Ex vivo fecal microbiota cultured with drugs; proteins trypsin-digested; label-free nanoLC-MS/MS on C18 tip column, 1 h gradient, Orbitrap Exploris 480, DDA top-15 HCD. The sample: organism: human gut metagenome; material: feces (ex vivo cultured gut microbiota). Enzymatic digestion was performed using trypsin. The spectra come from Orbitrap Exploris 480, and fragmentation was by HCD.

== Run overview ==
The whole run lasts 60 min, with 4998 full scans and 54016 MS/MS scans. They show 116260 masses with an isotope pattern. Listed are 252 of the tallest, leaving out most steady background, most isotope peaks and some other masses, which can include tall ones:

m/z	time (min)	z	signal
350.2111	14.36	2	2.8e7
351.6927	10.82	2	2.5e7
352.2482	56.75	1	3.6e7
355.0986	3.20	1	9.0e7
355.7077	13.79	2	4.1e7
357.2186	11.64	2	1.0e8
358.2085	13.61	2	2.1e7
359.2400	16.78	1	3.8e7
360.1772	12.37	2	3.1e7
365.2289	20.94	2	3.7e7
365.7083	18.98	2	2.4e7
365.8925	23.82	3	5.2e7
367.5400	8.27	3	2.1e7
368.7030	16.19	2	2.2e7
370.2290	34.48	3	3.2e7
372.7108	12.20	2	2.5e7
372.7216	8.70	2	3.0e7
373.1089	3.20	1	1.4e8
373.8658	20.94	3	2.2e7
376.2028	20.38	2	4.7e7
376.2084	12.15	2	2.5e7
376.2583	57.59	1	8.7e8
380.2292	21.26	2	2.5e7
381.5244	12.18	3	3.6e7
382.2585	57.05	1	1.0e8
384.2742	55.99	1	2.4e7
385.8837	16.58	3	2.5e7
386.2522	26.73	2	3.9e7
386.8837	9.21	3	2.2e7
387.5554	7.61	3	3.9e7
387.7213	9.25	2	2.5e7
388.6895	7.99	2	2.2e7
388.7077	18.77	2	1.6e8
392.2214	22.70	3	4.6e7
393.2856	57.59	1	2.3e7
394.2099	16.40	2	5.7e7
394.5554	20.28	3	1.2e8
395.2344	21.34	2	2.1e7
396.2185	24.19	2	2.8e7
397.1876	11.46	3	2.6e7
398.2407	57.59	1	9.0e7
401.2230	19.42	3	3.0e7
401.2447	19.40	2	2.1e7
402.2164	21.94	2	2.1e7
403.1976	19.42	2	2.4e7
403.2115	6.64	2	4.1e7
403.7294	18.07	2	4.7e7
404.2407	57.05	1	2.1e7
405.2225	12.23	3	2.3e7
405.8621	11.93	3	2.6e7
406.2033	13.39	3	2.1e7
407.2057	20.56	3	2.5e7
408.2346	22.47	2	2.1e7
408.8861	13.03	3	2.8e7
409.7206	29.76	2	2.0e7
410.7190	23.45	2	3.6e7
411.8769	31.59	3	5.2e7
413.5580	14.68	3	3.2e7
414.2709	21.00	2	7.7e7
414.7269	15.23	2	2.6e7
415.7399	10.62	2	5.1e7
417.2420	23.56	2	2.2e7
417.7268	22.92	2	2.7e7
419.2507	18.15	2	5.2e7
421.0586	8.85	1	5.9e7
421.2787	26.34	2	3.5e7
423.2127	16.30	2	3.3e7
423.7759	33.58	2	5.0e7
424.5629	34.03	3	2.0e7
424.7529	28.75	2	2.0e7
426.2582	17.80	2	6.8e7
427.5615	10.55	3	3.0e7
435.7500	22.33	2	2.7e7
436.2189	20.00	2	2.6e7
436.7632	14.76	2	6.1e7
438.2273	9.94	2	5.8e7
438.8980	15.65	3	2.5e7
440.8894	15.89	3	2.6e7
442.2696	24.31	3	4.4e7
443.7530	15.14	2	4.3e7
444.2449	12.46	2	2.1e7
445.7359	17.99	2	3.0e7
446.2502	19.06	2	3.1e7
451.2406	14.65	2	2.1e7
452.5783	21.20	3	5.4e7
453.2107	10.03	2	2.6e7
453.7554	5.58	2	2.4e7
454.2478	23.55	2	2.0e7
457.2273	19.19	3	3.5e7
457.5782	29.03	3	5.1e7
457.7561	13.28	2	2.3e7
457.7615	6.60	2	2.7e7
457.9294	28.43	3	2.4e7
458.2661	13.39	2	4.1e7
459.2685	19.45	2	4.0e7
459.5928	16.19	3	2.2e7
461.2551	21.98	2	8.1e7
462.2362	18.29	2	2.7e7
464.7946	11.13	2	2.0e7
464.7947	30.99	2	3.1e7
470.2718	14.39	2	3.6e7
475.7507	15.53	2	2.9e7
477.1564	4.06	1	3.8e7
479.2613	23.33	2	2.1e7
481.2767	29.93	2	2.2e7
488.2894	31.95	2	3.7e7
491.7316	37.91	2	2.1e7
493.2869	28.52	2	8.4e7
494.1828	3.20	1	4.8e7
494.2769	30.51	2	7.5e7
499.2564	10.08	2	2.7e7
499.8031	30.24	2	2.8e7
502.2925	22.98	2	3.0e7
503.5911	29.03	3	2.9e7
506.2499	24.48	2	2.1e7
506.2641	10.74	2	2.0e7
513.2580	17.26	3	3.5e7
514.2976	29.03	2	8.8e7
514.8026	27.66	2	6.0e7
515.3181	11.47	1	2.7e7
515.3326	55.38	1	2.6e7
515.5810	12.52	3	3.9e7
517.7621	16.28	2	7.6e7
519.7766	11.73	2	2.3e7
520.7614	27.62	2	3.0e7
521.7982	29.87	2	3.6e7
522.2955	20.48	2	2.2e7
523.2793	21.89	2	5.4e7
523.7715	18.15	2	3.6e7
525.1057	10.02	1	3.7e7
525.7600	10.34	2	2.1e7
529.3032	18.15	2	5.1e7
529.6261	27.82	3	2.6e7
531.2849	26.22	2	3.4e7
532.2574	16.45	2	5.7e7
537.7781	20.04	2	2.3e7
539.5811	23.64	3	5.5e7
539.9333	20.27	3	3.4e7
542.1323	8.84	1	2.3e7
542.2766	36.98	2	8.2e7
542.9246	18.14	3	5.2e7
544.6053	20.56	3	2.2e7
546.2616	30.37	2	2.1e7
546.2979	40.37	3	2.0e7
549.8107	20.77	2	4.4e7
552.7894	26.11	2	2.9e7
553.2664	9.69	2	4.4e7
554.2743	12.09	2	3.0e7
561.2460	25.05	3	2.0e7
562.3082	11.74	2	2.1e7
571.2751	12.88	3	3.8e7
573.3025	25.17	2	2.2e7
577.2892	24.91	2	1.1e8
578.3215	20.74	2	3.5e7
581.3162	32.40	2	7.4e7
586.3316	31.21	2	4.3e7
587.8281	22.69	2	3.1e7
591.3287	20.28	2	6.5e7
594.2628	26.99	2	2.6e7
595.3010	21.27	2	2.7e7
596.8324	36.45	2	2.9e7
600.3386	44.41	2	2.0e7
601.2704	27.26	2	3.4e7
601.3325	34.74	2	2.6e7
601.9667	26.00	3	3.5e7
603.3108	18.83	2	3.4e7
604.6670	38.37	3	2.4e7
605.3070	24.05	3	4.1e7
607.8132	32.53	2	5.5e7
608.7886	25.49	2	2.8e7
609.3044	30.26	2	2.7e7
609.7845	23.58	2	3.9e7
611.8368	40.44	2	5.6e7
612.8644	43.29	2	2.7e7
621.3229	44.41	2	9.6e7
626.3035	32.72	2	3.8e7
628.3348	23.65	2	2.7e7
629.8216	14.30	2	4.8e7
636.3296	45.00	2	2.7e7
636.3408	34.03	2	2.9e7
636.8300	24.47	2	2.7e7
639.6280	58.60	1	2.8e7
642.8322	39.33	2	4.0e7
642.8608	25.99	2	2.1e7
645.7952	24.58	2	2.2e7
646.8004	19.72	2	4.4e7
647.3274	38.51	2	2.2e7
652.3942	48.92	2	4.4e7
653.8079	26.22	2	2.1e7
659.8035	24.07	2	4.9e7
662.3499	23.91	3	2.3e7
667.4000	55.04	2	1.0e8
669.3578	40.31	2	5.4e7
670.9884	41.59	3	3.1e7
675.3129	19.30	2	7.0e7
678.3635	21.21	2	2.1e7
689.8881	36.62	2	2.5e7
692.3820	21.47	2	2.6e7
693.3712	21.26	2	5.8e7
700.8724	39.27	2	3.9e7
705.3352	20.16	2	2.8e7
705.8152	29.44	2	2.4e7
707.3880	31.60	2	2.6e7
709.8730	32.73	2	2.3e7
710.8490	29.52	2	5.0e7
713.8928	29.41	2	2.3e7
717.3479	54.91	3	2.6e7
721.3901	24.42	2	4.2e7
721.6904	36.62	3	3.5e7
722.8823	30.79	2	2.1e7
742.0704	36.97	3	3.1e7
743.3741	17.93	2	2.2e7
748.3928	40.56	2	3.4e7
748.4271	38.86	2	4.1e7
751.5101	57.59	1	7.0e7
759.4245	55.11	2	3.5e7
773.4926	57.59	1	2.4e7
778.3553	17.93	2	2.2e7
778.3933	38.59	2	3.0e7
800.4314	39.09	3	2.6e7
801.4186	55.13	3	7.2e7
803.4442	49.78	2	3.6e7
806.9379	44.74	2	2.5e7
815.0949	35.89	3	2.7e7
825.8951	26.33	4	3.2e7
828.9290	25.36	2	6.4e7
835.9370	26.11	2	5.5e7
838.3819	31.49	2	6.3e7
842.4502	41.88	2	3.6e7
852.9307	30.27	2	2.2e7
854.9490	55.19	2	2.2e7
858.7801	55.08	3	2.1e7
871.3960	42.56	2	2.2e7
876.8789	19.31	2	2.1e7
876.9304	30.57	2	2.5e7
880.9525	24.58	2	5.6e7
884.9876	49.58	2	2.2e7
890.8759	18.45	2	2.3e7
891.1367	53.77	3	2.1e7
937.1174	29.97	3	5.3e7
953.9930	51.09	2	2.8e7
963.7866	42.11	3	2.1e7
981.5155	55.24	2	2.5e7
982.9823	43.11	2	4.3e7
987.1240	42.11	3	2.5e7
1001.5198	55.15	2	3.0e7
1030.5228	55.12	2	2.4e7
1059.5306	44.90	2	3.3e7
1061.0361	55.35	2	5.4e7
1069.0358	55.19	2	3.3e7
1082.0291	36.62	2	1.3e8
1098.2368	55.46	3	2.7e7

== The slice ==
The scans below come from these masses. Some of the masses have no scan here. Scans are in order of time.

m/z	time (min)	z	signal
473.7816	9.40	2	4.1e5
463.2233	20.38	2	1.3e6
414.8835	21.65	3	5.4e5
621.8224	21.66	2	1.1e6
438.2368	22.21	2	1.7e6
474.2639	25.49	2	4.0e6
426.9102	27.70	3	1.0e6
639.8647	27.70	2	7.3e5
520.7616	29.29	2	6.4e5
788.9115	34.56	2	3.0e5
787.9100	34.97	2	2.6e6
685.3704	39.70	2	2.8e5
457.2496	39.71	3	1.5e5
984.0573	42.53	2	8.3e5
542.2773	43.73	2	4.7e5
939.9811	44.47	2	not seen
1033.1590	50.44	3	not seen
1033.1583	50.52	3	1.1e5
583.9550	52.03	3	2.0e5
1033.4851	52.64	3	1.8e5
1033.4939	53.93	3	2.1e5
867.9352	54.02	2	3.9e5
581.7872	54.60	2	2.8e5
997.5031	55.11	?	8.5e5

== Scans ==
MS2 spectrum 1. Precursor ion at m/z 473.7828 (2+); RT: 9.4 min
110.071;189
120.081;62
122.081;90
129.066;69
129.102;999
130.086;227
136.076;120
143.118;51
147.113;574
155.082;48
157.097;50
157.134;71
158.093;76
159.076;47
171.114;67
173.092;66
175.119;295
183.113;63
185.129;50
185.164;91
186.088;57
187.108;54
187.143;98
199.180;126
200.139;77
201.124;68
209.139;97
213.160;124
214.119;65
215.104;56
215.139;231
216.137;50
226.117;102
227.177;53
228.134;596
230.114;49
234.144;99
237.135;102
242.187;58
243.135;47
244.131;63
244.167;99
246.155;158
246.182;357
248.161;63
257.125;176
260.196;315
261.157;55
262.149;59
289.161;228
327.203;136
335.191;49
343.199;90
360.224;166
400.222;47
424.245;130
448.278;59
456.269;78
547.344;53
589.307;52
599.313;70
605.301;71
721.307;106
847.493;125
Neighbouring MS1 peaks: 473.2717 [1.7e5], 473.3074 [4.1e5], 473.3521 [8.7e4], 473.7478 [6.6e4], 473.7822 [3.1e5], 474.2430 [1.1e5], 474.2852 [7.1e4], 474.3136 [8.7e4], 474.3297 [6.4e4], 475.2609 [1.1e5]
Ion assignments: {"y1": 147.113, "y2": 234.144, "y3": 335.191, "y4": 448.278, "y5": 547.344, "y8": 847.493, "y8 2+": 424.245, "b2": 157.097, "b4": 400.222, "y1-NH3": 130.086, "y2-H2O": 216.137, "a2": 129.102, "a3": 244.131, "internal DKV": 343.199}
Putative peptide: VGDKVLTSK
How sure: 99%
Competing matches: -

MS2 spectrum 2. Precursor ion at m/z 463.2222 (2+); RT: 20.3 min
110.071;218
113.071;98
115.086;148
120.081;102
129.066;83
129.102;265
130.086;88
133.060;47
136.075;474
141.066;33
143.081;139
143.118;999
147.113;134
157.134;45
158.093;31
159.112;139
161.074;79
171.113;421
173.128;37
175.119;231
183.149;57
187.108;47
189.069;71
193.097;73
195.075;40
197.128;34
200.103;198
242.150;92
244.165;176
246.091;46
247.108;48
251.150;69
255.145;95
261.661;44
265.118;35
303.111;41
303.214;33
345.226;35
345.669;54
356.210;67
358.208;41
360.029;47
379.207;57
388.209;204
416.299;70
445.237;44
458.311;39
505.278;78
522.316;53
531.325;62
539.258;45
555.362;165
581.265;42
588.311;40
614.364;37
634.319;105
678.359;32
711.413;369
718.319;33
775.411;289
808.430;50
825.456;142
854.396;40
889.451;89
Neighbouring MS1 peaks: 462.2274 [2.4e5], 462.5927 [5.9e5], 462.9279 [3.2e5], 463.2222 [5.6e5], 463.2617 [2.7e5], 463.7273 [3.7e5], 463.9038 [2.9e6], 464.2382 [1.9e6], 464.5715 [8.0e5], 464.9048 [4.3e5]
Ion assignments: {"y1": 147.113, "y2": 244.165, "y3": 358.208, "y4": 505.278, "y5": 634.319, "y7": 854.396, "b2": 129.066, "y1-H2O": 129.102, "y1-NH3": 130.086, "immonium F": 120.081, "immonium Y": 136.075}
Putative peptide: AGYEFNPK
How sure: 98%
Competing matches: -
Further peaks fit a co-eluting peptide: AVAAGMNPM[Oxidation]DLKR, charge 3, m/z 463.90; its peaks: b2 171.113, y1 175.119, b3 242.150, y2 303.214, y3 416.299, y4 531.325, y5 678.359, y6 775.411, y7 889.451

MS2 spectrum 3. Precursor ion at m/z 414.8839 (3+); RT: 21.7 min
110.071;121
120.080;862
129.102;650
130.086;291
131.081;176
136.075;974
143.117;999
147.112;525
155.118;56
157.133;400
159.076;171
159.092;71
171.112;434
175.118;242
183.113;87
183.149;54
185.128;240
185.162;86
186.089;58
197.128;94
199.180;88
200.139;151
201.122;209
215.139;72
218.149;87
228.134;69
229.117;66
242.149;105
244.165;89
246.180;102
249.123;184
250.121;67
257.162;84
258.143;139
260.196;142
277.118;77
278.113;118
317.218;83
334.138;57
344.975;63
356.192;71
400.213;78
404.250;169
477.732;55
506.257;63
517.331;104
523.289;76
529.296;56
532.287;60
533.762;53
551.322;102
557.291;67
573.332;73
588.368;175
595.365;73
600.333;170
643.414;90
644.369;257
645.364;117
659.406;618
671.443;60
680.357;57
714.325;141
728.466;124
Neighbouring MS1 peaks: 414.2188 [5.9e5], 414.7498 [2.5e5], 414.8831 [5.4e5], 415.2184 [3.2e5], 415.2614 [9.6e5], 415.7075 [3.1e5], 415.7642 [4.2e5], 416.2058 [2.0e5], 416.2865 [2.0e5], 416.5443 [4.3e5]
Ion assignments: {"y1": 147.112, "y2": 246.180, "y4": 523.289, "b5": 557.291, "y1-H2O": 129.102, "y1-NH3": 130.086, "y4-NH3": 506.257, "a5": 529.296, "immonium Y": 136.075}
Putative peptide: KLDEAYNYVK
How sure: 90%
Competing matches: -

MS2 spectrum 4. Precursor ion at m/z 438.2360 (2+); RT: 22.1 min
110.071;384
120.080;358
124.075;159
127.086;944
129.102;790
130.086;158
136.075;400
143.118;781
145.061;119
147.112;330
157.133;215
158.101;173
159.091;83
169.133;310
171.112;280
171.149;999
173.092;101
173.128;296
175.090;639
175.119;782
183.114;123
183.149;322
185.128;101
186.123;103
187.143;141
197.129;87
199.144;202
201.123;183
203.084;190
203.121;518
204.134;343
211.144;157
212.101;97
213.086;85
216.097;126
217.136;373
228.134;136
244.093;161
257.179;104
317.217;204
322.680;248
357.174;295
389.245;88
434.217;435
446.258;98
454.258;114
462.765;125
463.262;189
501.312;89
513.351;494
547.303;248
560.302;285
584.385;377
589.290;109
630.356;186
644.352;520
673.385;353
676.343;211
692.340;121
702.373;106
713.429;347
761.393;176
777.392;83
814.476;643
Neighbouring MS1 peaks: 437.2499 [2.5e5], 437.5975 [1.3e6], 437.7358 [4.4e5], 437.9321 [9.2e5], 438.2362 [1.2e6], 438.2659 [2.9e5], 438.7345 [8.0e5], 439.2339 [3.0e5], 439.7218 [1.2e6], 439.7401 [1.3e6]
Ion assignments: {"y1": 147.112, "y2": 204.134, "y3": 317.217, "y4": 446.258, "y5": 560.302, "y6": 673.385, "b2": 203.084, "y1-H2O": 129.102, "y1-NH3": 130.086, "y2-H2O": 186.123, "a2": 175.090}
Putative peptide: AMINELGK
How sure: 90%
Competing matches: -
Further peaks fit a co-eluting peptide: VVGLQTEAPLKR, charge 3, m/z 437.60; its peaks: y1 175.119, b2 199.144, y4 513.351, y5 584.385, y6 713.429, y7 814.476

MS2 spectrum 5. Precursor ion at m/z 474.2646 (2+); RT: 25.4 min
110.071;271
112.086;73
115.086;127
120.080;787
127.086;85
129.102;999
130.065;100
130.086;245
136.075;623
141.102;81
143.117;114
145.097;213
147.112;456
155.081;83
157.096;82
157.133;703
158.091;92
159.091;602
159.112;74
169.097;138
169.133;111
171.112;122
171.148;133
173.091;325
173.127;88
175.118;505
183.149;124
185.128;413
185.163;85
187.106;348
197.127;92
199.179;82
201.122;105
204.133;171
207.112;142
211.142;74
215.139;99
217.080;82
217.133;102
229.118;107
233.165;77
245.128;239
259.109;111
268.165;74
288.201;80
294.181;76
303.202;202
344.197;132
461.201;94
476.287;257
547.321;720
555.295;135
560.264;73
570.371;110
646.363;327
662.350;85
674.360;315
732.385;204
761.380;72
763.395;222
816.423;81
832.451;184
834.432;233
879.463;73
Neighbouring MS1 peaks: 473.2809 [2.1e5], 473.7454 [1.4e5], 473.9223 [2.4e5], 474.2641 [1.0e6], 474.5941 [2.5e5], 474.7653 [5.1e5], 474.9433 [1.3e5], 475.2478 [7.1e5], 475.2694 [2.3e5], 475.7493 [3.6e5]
Ion assignments: {"y1": 147.112, "y2": 204.133, "y3": 303.202, "y5": 547.321, "y6": 662.350, "y7": 763.395, "y8": 834.432, "b2": 185.128, "y1-H2O": 129.102, "y1-NH3": 130.086, "y2-NH3": 187.106, "y8-H2O": 816.423, "b3-H2O": 268.165, "a2": 157.133, "internal PFV": 344.197, "internal TDPF": 461.201, "immonium F": 120.080}
Putative peptide: IATDPFVGK
How sure: 99%
Competing matches: -

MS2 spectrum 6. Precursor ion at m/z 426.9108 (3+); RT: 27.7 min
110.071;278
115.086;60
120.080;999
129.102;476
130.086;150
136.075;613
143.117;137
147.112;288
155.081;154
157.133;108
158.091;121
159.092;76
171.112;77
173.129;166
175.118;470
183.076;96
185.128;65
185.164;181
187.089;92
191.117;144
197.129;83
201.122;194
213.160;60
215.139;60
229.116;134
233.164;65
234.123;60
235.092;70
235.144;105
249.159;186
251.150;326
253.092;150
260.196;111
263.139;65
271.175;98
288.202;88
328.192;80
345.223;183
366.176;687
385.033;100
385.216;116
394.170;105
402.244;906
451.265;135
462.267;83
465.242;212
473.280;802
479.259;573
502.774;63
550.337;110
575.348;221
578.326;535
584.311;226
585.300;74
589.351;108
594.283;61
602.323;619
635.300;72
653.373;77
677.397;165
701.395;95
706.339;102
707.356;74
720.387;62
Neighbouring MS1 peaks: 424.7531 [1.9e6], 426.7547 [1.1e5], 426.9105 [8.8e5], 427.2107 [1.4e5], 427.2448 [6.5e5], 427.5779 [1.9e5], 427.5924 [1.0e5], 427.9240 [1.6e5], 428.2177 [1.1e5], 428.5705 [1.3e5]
Ion assignments: {"y1": 175.118, "y2": 288.202, "y3": 345.223, "y4": 402.244, "y5": 473.280, "y6": 602.323, "y7": 701.395, "b2": 251.150, "b3": 366.176, "b4": 479.259, "b5": 578.326, "b6": 677.397, "y1-NH3": 158.091, "y2-NH3": 271.175, "y4-NH3": 385.216, "y6-H2O": 584.311, "y6-NH3": 585.300, "a4": 451.265, "a5": 550.337, "internal GL-CO": 143.117, "internal GL": 171.112, "internal IV-CO": 185.164, "internal DI-CO": 201.122, "internal IV": 213.160, "internal DI": 229.116, "internal HD": 253.092, "internal HDIV": 465.242, "immonium H": 110.071}
Putative peptide: LHDIVVEAGGLR
How sure: 99%
Competing matches: -

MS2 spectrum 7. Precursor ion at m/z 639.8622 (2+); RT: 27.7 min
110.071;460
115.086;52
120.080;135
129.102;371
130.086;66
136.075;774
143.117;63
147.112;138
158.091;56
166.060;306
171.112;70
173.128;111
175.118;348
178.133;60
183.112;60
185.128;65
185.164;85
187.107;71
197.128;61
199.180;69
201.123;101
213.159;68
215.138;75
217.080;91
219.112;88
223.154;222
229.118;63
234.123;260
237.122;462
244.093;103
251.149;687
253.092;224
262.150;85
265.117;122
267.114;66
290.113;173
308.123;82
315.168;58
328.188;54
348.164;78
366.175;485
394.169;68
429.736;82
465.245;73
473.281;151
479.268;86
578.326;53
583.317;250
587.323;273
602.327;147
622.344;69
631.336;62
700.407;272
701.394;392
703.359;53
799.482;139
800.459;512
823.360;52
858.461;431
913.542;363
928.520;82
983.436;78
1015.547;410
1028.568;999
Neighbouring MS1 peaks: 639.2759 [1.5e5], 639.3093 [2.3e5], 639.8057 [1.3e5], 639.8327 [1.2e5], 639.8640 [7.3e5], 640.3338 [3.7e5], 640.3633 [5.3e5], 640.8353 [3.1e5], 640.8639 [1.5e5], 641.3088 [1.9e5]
Same neutral mass as scan 6, in a different charge state and at about the same time. Recurring here: scan 6's b2, b3, b5, y1, y5, y6 and y7.
Ion assignments: {"y1": 175.118, "y5": 473.281, "y6": 602.327, "y7": 701.394, "y8": 800.459, "y9": 913.542, "y10": 1028.568, "y11 2+": 583.317, "b2": 251.149, "b3": 366.175, "b5": 578.326, "y1-NH3": 158.091, "b3-H2O": 348.164, "a2": 223.154, "internal GL-CO": 143.117, "internal GL": 171.112, "internal IV-CO": 185.164, "internal DI-CO": 201.123, "internal IV": 213.159, "internal DI": 229.118, "internal HD": 253.092, "internal DIV": 328.188, "internal HDIV": 465.245, "immonium H": 110.071}
Putative peptide: LHDIVVEAGGLR
How sure: 99%
Competing matches: -

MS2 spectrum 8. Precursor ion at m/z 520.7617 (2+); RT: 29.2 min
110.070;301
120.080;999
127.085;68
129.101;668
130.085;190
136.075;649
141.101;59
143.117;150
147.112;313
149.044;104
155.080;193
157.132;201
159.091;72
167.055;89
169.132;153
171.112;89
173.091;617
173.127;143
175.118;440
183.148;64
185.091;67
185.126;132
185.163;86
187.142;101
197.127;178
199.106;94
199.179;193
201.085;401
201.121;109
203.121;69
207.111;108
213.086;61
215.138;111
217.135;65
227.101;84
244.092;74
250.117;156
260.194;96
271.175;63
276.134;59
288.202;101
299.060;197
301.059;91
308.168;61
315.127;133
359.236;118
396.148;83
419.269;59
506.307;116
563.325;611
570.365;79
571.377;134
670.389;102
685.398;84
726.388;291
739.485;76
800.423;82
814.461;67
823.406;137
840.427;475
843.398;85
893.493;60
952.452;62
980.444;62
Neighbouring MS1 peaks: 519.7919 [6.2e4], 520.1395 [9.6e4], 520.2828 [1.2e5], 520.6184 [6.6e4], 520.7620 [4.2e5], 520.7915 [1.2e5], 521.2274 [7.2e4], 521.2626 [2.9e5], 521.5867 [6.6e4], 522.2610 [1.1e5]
Ion assignments: {"y1": 175.118, "y2": 288.202, "y3": 359.236, "y4": 506.307, "y5": 563.325, "y6": 726.388, "y7": 840.427, "b2": 201.085, "b3": 315.127, "y2-NH3": 271.175, "y7-NH3": 823.406, "y8-NH3": 952.452, "a2": 173.091, "internal AI-CO": 157.132, "internal AI": 185.126, "internal EN": 244.092, "internal GFA": 276.134, "immonium F": 120.080, "immonium Y": 136.075}
Putative peptide: AENYGFAIR
How sure: 99%
Competing matches: -

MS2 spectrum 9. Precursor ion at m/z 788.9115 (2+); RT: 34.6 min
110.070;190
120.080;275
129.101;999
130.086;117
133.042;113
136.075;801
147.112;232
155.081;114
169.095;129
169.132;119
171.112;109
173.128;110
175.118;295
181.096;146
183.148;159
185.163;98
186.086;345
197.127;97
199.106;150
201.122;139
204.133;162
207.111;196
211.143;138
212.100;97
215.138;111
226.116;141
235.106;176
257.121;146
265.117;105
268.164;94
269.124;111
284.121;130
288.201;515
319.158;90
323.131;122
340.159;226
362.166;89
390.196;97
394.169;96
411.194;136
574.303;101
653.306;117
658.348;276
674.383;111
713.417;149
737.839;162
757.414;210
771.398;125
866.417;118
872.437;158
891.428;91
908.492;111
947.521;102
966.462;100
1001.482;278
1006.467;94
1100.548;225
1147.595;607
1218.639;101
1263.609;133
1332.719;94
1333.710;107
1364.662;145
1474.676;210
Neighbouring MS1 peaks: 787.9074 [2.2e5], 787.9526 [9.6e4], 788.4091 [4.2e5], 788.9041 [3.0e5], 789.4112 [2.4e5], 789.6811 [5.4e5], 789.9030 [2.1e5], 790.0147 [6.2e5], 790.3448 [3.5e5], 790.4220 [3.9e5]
Ion assignments: {"y1": 175.118, "y2": 288.201, "y6": 658.348, "y7": 757.414, "y8": 872.437, "y9": 1001.482, "y10": 1100.548, "y11": 1263.609, "y12": 1364.662, "b2": 211.143, "a2": 183.148, "internal VPA": 268.164, "internal PTY": 362.166, "immonium Y": 136.075}
Putative peptide: LPTYVEDVPASDLR via the M+2 peak
How sure: 99%
Competing matches: -

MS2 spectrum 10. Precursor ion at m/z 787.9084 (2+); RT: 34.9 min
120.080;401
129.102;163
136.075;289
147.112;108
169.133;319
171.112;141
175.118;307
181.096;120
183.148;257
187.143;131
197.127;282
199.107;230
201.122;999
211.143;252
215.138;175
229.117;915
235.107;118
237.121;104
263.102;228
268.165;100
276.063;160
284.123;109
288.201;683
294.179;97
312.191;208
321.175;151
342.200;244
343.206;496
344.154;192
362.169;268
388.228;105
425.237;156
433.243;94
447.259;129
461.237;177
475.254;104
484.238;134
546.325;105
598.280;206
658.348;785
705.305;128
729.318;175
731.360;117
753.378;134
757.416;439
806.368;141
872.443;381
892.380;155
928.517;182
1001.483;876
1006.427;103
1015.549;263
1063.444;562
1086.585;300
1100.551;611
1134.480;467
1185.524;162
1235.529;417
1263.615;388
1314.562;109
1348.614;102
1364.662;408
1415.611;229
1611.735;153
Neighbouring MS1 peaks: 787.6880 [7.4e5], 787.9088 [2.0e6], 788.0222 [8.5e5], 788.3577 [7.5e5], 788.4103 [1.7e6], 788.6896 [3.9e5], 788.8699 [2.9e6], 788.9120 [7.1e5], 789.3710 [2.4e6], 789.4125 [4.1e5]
Ion assignments: {"y1": 175.118, "y2": 288.201, "y6": 658.348, "y7": 757.416, "y8": 872.443, "y9": 1001.483, "y10": 1100.551, "y11": 1263.615, "y12": 1364.662, "y13 2+": 731.360, "b2": 211.143, "b3": 312.191, "b4": 475.254, "b3-H2O": 294.179, "a2": 183.148, "a4": 447.259, "internal VPA": 268.165, "internal PTY": 362.169, "internal PTYV": 461.237, "internal PTYVED": 705.305, "immonium Y": 136.075}
Putative peptide: LPTYVEDVPASDLR
How sure: 99%
Competing matches: -
Further peaks fit a co-eluting peptide: DILTAGNYMNYSSK, charge 2, m/z 788.87; its peaks: y1 147.112, b2 229.117, y3 321.175, b3 342.200, y4 484.238, y5 598.280, y6 729.318, y7 892.380, y8 1006.427, y9 1063.444, y10 1134.480, y11 1235.529, y12 1348.614

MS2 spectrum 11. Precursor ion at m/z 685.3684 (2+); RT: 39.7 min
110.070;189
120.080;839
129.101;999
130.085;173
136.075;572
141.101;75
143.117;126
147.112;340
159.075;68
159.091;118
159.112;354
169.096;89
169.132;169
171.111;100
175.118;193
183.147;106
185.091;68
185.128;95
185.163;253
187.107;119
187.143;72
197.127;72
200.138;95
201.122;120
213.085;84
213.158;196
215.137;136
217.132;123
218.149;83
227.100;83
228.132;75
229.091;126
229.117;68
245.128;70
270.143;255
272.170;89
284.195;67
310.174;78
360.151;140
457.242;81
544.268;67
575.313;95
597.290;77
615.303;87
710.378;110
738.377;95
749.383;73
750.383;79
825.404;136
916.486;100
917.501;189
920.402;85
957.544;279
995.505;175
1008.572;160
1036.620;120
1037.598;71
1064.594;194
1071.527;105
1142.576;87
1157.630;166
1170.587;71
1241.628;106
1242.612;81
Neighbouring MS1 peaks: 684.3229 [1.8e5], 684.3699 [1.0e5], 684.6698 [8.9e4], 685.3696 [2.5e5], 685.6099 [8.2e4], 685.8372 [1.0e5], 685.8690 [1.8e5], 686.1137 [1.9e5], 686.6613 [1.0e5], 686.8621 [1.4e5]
Ion assignments: {"y1": 147.112, "y2": 310.174, "y3": 457.242, "y4": 544.268, "y5": 615.303, "y9": 1071.527, "y10": 1170.587, "y11": 1241.628, "b2": 200.138, "y1-H2O": 129.101, "y1-NH3": 130.085, "y5-H2O": 597.290, "internal LVA": 284.195, "immonium F": 120.080, "immonium Y": 136.075}
Putative peptide: KAVEDLVASFYK
How sure: 99%
Competing matches: -

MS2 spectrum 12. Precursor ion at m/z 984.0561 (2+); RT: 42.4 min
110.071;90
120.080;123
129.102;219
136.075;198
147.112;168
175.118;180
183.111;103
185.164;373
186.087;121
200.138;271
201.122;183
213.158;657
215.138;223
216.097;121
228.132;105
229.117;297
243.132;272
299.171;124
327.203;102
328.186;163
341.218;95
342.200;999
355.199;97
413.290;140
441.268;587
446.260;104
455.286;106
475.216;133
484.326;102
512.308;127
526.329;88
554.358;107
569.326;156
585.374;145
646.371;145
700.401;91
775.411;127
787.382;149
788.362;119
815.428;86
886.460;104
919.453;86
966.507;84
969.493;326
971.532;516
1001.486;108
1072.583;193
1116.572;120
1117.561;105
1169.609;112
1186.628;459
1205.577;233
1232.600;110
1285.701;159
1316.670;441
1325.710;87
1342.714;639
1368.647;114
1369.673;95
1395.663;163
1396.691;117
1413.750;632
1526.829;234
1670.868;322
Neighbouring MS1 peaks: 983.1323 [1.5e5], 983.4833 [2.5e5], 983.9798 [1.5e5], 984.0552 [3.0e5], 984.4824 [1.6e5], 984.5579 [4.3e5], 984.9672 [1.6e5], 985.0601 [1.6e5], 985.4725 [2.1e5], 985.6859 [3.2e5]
Ion assignments: {"y1": 147.112, "y4": 446.260, "y6": 646.371, "y7": 775.411, "y9": 971.532, "y10": 1072.583, "y11": 1186.628, "y12": 1285.701, "y13": 1342.714, "y14": 1413.750, "y15": 1526.829, "b2": 213.158, "b3": 342.200, "b4": 441.268, "b5": 554.358, "y1-H2O": 129.102, "y11-NH3": 1169.609, "a2": 185.164, "internal TV-H2O": 183.111, "internal TV": 201.122, "internal NT": 216.097, "internal AGV": 228.132, "internal VE": 229.117, "internal VEV": 328.186, "internal VIAG": 341.218}
Putative peptide: LVEVIAGVNTPVETVDAIK
How sure: 99%
Competing matches: -

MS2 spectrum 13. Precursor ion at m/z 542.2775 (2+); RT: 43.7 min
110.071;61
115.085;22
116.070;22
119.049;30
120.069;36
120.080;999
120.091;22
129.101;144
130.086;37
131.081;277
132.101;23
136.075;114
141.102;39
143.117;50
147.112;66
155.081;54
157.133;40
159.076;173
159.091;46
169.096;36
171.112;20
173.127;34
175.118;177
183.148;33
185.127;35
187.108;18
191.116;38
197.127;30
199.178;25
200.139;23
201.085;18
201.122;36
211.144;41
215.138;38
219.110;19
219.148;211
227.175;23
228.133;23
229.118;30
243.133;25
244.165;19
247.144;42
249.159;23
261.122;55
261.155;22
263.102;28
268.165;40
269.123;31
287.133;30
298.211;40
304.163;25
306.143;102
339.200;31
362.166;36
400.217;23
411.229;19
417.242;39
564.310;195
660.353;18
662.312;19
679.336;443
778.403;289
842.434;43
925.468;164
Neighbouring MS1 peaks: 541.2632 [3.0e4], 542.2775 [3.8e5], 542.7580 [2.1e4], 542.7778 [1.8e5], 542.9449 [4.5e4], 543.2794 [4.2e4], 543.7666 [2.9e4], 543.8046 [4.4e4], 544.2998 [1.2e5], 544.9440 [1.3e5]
Ion assignments: {"y1": 175.118, "y2": 304.163, "y3": 417.242, "y4": 564.310, "y5": 679.336, "y6": 778.403, "y7": 925.468, "b2": 159.076, "b3": 306.143, "y2-NH3": 287.133, "y3-NH3": 400.217, "y5-NH3": 662.312, "a2": 131.081, "internal AF-CO": 191.116, "internal LE-CO": 215.138, "internal AF": 219.110, "internal FV-CO": 219.148, "internal LE": 243.133, "internal FV": 247.144, "internal FL": 261.155, "internal DF": 263.102, "internal FVD": 362.166, "immonium F": 120.080}
Putative peptide: SAFVDFLER
How sure: 98%
Competing matches: -

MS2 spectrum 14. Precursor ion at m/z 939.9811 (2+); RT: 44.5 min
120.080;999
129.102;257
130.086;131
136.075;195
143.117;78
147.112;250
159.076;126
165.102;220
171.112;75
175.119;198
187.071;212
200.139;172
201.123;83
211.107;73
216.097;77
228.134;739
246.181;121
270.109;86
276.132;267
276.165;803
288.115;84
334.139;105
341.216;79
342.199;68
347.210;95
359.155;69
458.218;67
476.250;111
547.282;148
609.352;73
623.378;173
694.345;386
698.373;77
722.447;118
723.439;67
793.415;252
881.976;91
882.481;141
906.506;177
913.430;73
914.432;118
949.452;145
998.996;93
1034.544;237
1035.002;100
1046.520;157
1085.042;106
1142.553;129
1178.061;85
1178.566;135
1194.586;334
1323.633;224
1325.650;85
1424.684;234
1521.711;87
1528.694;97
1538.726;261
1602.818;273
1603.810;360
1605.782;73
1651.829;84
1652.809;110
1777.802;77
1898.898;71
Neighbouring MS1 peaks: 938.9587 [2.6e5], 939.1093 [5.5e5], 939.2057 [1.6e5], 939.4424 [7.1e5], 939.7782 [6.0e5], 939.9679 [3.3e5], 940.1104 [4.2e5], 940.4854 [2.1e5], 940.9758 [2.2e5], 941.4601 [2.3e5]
Ion assignments: {"y1": 175.119, "y2": 276.165, "y3": 347.210, "y4": 476.250, "y5": 547.282, "y6": 694.345, "y7": 793.415, "y8": 906.506, "y9": 1034.544, "y10": 1194.586, "y11": 1323.633, "y12": 1424.684, "y13": 1538.726, "y14": 1651.829, "b2": 228.134, "b3": 341.216, "b14": 1603.810, "y13-NH3": 1521.711, "b2-NH3": 211.107, "a2": 200.139, "internal NT": 216.097, "immonium F": 120.080}
Putative peptide: ININTEC[Carbamidomethyl]QLVFAEATR
How sure: 90%
Competing matches: -

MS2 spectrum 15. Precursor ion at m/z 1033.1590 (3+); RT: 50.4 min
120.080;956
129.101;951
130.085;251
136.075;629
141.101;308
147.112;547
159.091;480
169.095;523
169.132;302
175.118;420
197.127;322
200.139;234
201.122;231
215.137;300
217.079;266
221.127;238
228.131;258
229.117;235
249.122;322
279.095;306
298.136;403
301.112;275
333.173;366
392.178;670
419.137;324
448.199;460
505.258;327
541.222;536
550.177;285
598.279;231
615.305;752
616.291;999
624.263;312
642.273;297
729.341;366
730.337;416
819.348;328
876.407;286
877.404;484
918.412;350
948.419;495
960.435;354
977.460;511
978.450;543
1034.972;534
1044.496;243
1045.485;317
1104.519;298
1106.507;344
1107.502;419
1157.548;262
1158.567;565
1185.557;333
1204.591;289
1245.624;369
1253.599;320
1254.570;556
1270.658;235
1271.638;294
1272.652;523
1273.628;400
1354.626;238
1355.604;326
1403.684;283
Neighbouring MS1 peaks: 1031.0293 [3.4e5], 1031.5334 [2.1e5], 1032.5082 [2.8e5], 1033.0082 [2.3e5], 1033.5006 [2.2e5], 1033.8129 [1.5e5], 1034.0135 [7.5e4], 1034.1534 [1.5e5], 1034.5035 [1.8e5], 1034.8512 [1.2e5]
Ion assignments: {"y1": 147.112, "y3": 333.173, "y6": 615.305, "y7": 729.341, "y8": 876.407, "y9": 977.460, "y10": 1106.507, "y11": 1253.599, "y12": 1354.626, "b2": 279.095, "b3": 392.178, "b4": 505.258, "b9": 1104.519, "y1-H2O": 129.101, "y1-NH3": 130.085, "y6-NH3": 598.279, "y9-NH3": 960.435, "internal PAE": 298.136, "internal NGE": 301.112, "internal PAEGGE": 541.222, "immonium F": 120.080, "immonium Y": 136.075, "immonium W": 159.091, "y10 isotope": 1107.502}
Putative peptide: YDLLINGEWVPAEGGETFETFNPANGEK
How sure: 90%
Competing matches: -

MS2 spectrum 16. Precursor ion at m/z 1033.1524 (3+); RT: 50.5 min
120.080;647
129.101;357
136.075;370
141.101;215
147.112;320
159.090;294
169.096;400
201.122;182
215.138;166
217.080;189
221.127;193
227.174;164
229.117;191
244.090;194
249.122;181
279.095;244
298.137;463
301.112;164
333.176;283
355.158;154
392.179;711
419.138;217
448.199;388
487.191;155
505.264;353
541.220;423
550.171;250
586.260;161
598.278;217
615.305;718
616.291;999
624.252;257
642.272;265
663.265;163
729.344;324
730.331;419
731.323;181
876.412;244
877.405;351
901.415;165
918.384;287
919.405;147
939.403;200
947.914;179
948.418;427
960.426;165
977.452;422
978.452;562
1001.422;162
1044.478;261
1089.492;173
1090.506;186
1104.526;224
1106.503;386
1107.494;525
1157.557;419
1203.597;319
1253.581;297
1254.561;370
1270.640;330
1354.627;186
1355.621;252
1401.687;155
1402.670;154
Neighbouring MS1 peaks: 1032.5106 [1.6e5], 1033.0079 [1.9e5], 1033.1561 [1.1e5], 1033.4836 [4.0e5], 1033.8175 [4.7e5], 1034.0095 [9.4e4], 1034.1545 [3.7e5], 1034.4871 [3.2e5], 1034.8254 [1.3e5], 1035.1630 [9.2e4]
The same precursor as scan 15 and at about the same time. Shared peaks include that scan's y3, y6, y7, y8, y9, y10, y11 and y12.
Ion assignments: {"y1": 147.112, "y3": 333.176, "y6": 615.305, "y7": 729.344, "y8": 876.412, "y9": 977.452, "y10": 1106.503, "y11": 1253.581, "y12": 1354.627, "y18 2+": 947.914, "y20 2+": 1090.506, "b2": 279.095, "b3": 392.179, "b4": 505.264, "b9": 1104.526, "b10": 1203.597, "y1-H2O": 129.101, "y6-NH3": 598.278, "y9-NH3": 960.426, "y10-NH3": 1089.492, "y18-NH3 2+": 939.403, "b8-NH3": 901.415, "internal PA-CO": 141.101, "internal PA": 169.096, "internal DL-CO": 201.122, "internal TF-CO": 221.127, "internal LL": 227.174, "internal DL": 229.117, "internal EGG": 244.090, "internal TF": 249.122, "internal PAE": 298.137, "internal NGE": 301.112, "internal PAEG": 355.158, "internal NGEW": 487.191, "internal PAEGGE": 541.220, "immonium F": 120.080, "immonium Y": 136.075, "immonium W": 159.090, "y12 isotope": 1355.621}
Putative peptide: YDLLINGEWVPAEGGETFETFNPANGEK
How sure: 99%
Competing matches: -

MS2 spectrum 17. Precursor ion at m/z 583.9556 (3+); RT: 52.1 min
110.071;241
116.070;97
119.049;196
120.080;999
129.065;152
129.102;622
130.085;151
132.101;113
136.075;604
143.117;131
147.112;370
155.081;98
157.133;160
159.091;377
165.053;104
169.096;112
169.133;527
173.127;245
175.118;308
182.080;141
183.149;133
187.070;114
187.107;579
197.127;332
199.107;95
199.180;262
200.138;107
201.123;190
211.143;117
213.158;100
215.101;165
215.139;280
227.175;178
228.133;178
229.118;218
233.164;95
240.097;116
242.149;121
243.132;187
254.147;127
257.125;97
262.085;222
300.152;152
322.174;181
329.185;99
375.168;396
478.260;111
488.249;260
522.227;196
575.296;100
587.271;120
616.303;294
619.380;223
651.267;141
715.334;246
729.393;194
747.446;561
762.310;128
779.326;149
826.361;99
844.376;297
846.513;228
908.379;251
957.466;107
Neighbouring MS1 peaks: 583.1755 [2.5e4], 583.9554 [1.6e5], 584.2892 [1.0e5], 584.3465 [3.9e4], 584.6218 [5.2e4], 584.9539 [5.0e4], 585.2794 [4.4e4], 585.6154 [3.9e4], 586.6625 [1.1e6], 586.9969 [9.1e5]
Ion assignments: {"y1": 175.118, "y4": 522.227, "y5": 651.267, "y6": 779.326, "y7": 908.379, "b2": 262.085, "b3": 375.168, "b4": 488.249, "b5": 616.303, "b6": 729.393, "y5-CH4SO": 587.271, "y6-CH4SO": 715.334, "y6-NH3": 762.310, "y7-CH4SO": 844.376}
Putative peptide: M[Oxidation]NLIQILEQEEM[Oxidation]AR
How sure: 99%
Competing matches: -

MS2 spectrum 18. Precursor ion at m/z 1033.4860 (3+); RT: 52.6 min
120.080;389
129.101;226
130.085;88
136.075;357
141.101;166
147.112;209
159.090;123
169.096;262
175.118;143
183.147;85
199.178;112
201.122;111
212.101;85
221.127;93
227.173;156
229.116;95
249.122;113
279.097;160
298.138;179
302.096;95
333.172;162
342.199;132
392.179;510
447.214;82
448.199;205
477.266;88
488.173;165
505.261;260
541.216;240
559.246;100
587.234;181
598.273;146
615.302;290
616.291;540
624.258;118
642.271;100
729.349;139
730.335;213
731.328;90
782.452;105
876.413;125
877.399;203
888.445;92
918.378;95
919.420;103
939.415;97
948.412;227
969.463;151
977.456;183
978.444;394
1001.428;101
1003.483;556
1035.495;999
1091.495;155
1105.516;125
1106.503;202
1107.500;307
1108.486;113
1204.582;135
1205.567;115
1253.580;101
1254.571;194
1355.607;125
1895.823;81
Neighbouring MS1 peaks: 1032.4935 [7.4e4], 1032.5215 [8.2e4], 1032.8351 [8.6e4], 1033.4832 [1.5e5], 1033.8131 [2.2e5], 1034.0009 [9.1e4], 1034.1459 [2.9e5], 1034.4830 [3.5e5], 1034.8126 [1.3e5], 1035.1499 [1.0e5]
Relative to scan 15, the neutral mass is about 0.98 Da heavier. Shared peaks include scan 15's b2, b3, b4, y1 and y3. Moved by the same mass: that scan's y6 to 616.291, y7 to 730.335, y8 to 877.399, y9 to 978.444, y10 to 1107.500.
Ion assignments: {"y1": 147.112, "y3": 333.172, "y4": 448.199, "y6": 616.291, "y7": 730.335, "y8": 877.399, "y9": 978.444, "y10": 1107.500, "y11": 1254.571, "y12": 1355.607, "y18": 1895.823, "y18 2+": 948.412, "b2": 279.097, "b3": 392.179, "b4": 505.261, "y1-H2O": 129.101, "y1-NH3": 130.085, "y6-H2O": 598.273, "y18-H2O 2+": 939.415, "a4": 477.266, "internal PA-CO": 141.101, "internal PA": 169.096, "internal LL-CO": 199.178, "internal DL-CO": 201.122, "internal NP": 212.101, "internal TF-CO": 221.127, "internal LL": 227.173, "internal DL": 229.116, "internal TF": 249.122, "internal PAE": 298.138, "internal N[Deamidated]GE": 302.096, "internal DLL": 342.199, "immonium F": 120.080, "immonium Y": 136.075, "immonium W": 159.090}
Putative peptide: YDLLINGEWVPAEGGETFETFNPAN[Deamidated]GEK
How sure: 80%
Competing matches: YDLLIN[Deamidated]GEWVPAEGGETFETFNPANGEK, 10%
The doubt is over which residue is modified.

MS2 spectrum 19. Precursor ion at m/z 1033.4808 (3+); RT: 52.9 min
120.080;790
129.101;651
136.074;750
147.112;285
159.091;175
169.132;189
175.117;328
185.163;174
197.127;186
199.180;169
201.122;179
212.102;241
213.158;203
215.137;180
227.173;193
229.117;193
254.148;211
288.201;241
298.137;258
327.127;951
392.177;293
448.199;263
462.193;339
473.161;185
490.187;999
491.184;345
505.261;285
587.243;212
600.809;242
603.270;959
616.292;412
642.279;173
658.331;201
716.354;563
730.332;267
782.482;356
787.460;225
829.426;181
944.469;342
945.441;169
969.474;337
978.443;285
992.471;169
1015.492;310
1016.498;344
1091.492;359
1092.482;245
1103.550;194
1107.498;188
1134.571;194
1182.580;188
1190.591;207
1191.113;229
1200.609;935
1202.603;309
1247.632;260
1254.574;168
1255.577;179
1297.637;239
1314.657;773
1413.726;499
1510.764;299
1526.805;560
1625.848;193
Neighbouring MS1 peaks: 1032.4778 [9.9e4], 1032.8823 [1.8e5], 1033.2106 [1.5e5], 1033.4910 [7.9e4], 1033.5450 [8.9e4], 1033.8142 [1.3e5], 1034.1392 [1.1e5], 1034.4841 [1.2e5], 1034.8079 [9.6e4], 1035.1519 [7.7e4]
Against scan 15, this peptide measures about 0.97 Da heavier. The peaks in common include scan 15's b3, b4 and y1. Shifted by that mass: that scan's y9 to 978.443.
Ion assignments: {"y1": 147.112, "y4": 448.199, "y6": 616.292, "y7": 730.332, "y9": 978.443, "y10": 1107.498, "b3": 392.177, "b4": 505.261, "y1-H2O": 129.101, "immonium F": 120.080, "immonium Y": 136.074, "immonium W": 159.091}
Putative peptide: YDLLINGEWVPAEGGETFETFNPAN[Deamidated]GEK
How sure: 80%
Competing matches: -

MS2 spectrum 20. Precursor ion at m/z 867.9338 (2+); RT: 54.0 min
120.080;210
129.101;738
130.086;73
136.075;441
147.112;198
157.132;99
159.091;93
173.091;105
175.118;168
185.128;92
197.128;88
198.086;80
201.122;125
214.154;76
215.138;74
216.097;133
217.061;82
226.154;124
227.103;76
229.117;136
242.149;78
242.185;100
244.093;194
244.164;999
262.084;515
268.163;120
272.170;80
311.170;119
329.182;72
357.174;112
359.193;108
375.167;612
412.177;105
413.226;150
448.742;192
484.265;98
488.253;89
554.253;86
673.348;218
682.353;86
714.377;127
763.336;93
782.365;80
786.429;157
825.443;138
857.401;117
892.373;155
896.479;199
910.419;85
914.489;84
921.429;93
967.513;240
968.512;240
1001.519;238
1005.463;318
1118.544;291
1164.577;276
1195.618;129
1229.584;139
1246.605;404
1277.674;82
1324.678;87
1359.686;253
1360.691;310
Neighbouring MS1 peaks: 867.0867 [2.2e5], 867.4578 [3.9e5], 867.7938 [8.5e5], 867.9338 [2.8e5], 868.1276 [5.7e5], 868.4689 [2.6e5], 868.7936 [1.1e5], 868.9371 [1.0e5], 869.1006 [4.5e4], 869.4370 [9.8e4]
Ion assignments: {"y1": 175.118, "y6": 763.336, "y7": 892.373, "y8": 1005.463, "y9": 1118.544, "y10": 1246.605, "y11": 1359.686, "b2": 262.084, "b3": 375.167, "b4": 488.253, "y10-NH3": 1229.584, "b2-CH4SO": 198.086, "b3-CH4SO": 311.170, "b7-NH3": 825.443, "y11 isotope": 1360.691}
Putative peptide: M[Oxidation]NLIQILEQEEMAR via the M+1 peak
How sure: 99%
Competing matches: -

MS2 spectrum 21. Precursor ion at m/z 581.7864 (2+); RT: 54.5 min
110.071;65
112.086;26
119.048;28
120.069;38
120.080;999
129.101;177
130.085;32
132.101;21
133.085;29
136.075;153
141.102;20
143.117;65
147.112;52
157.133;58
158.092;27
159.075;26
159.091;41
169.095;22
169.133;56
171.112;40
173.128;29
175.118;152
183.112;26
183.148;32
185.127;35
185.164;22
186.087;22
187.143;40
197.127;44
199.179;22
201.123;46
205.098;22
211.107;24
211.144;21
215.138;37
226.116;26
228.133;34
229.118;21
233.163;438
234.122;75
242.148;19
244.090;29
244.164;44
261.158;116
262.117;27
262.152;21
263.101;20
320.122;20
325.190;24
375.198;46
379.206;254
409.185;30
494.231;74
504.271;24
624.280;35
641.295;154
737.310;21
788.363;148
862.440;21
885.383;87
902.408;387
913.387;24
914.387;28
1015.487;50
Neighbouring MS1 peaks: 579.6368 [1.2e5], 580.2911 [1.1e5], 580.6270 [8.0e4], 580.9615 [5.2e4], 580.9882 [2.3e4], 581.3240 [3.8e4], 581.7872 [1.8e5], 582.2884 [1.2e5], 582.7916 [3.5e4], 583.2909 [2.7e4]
Ion assignments: {"y1": 175.118, "y3": 379.206, "y4": 494.231, "y5": 641.295, "y6": 788.363, "y7": 902.408, "y8": 1015.487, "b2": 261.158, "b3": 375.198, "y1-NH3": 158.092, "y5-NH3": 624.280, "y7-NH3": 885.383, "a2": 233.163, "internal LN": 228.133, "internal NF-CO": 234.122, "internal NF": 262.117, "internal FD": 263.101, "internal FDG": 320.122, "internal NFF": 409.185, "immonium R-NH3": 112.086, "immonium F": 120.080}
Putative peptide: FLNFFDGFR
How sure: 50%
Competing matches: FINFFDGFR, 50%
The I/L forms fit the peaks equally well.

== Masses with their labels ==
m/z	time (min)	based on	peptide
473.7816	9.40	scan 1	VGDKVLTSK
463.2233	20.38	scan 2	AGYEFNPK
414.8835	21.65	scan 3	KLDEAYNYVK
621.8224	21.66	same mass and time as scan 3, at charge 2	KLDEAYNYVK
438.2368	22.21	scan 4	AMINELGK
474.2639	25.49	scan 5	IATDPFVGK
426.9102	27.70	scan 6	LHDIVVEAGGLR
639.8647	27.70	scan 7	LHDIVVEAGGLR
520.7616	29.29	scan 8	AENYGFAIR
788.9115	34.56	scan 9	LPTYVEDVPASDLR via the M+2 peak
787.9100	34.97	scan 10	LPTYVEDVPASDLR
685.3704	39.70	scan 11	KAVEDLVASFYK
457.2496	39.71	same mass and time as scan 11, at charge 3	KAVEDLVASFYK
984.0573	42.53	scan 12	LVEVIAGVNTPVETVDAIK
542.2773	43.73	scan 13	SAFVDFLER
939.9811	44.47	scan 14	ININTEC[Carbamidomethyl]QLVFAEATR
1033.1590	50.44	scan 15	YDLLINGEWVPAEGGETFETFNPANGEK
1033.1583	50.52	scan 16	YDLLINGEWVPAEGGETFETFNPANGEK
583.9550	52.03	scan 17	M[Oxidation]NLIQILEQEEM[Oxidation]AR
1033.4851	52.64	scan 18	YDLLINGEWVPAEGGETFETFNPAN[Deamidated]GEK (site uncertain)
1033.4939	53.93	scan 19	YDLLINGEWVPAEGGETFETFNPAN[Deamidated]GEK (uncertain)
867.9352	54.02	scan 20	M[Oxidation]NLIQILEQEEMAR via the M+1 peak
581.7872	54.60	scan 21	FLNFFDGFR (I or L uncertain)
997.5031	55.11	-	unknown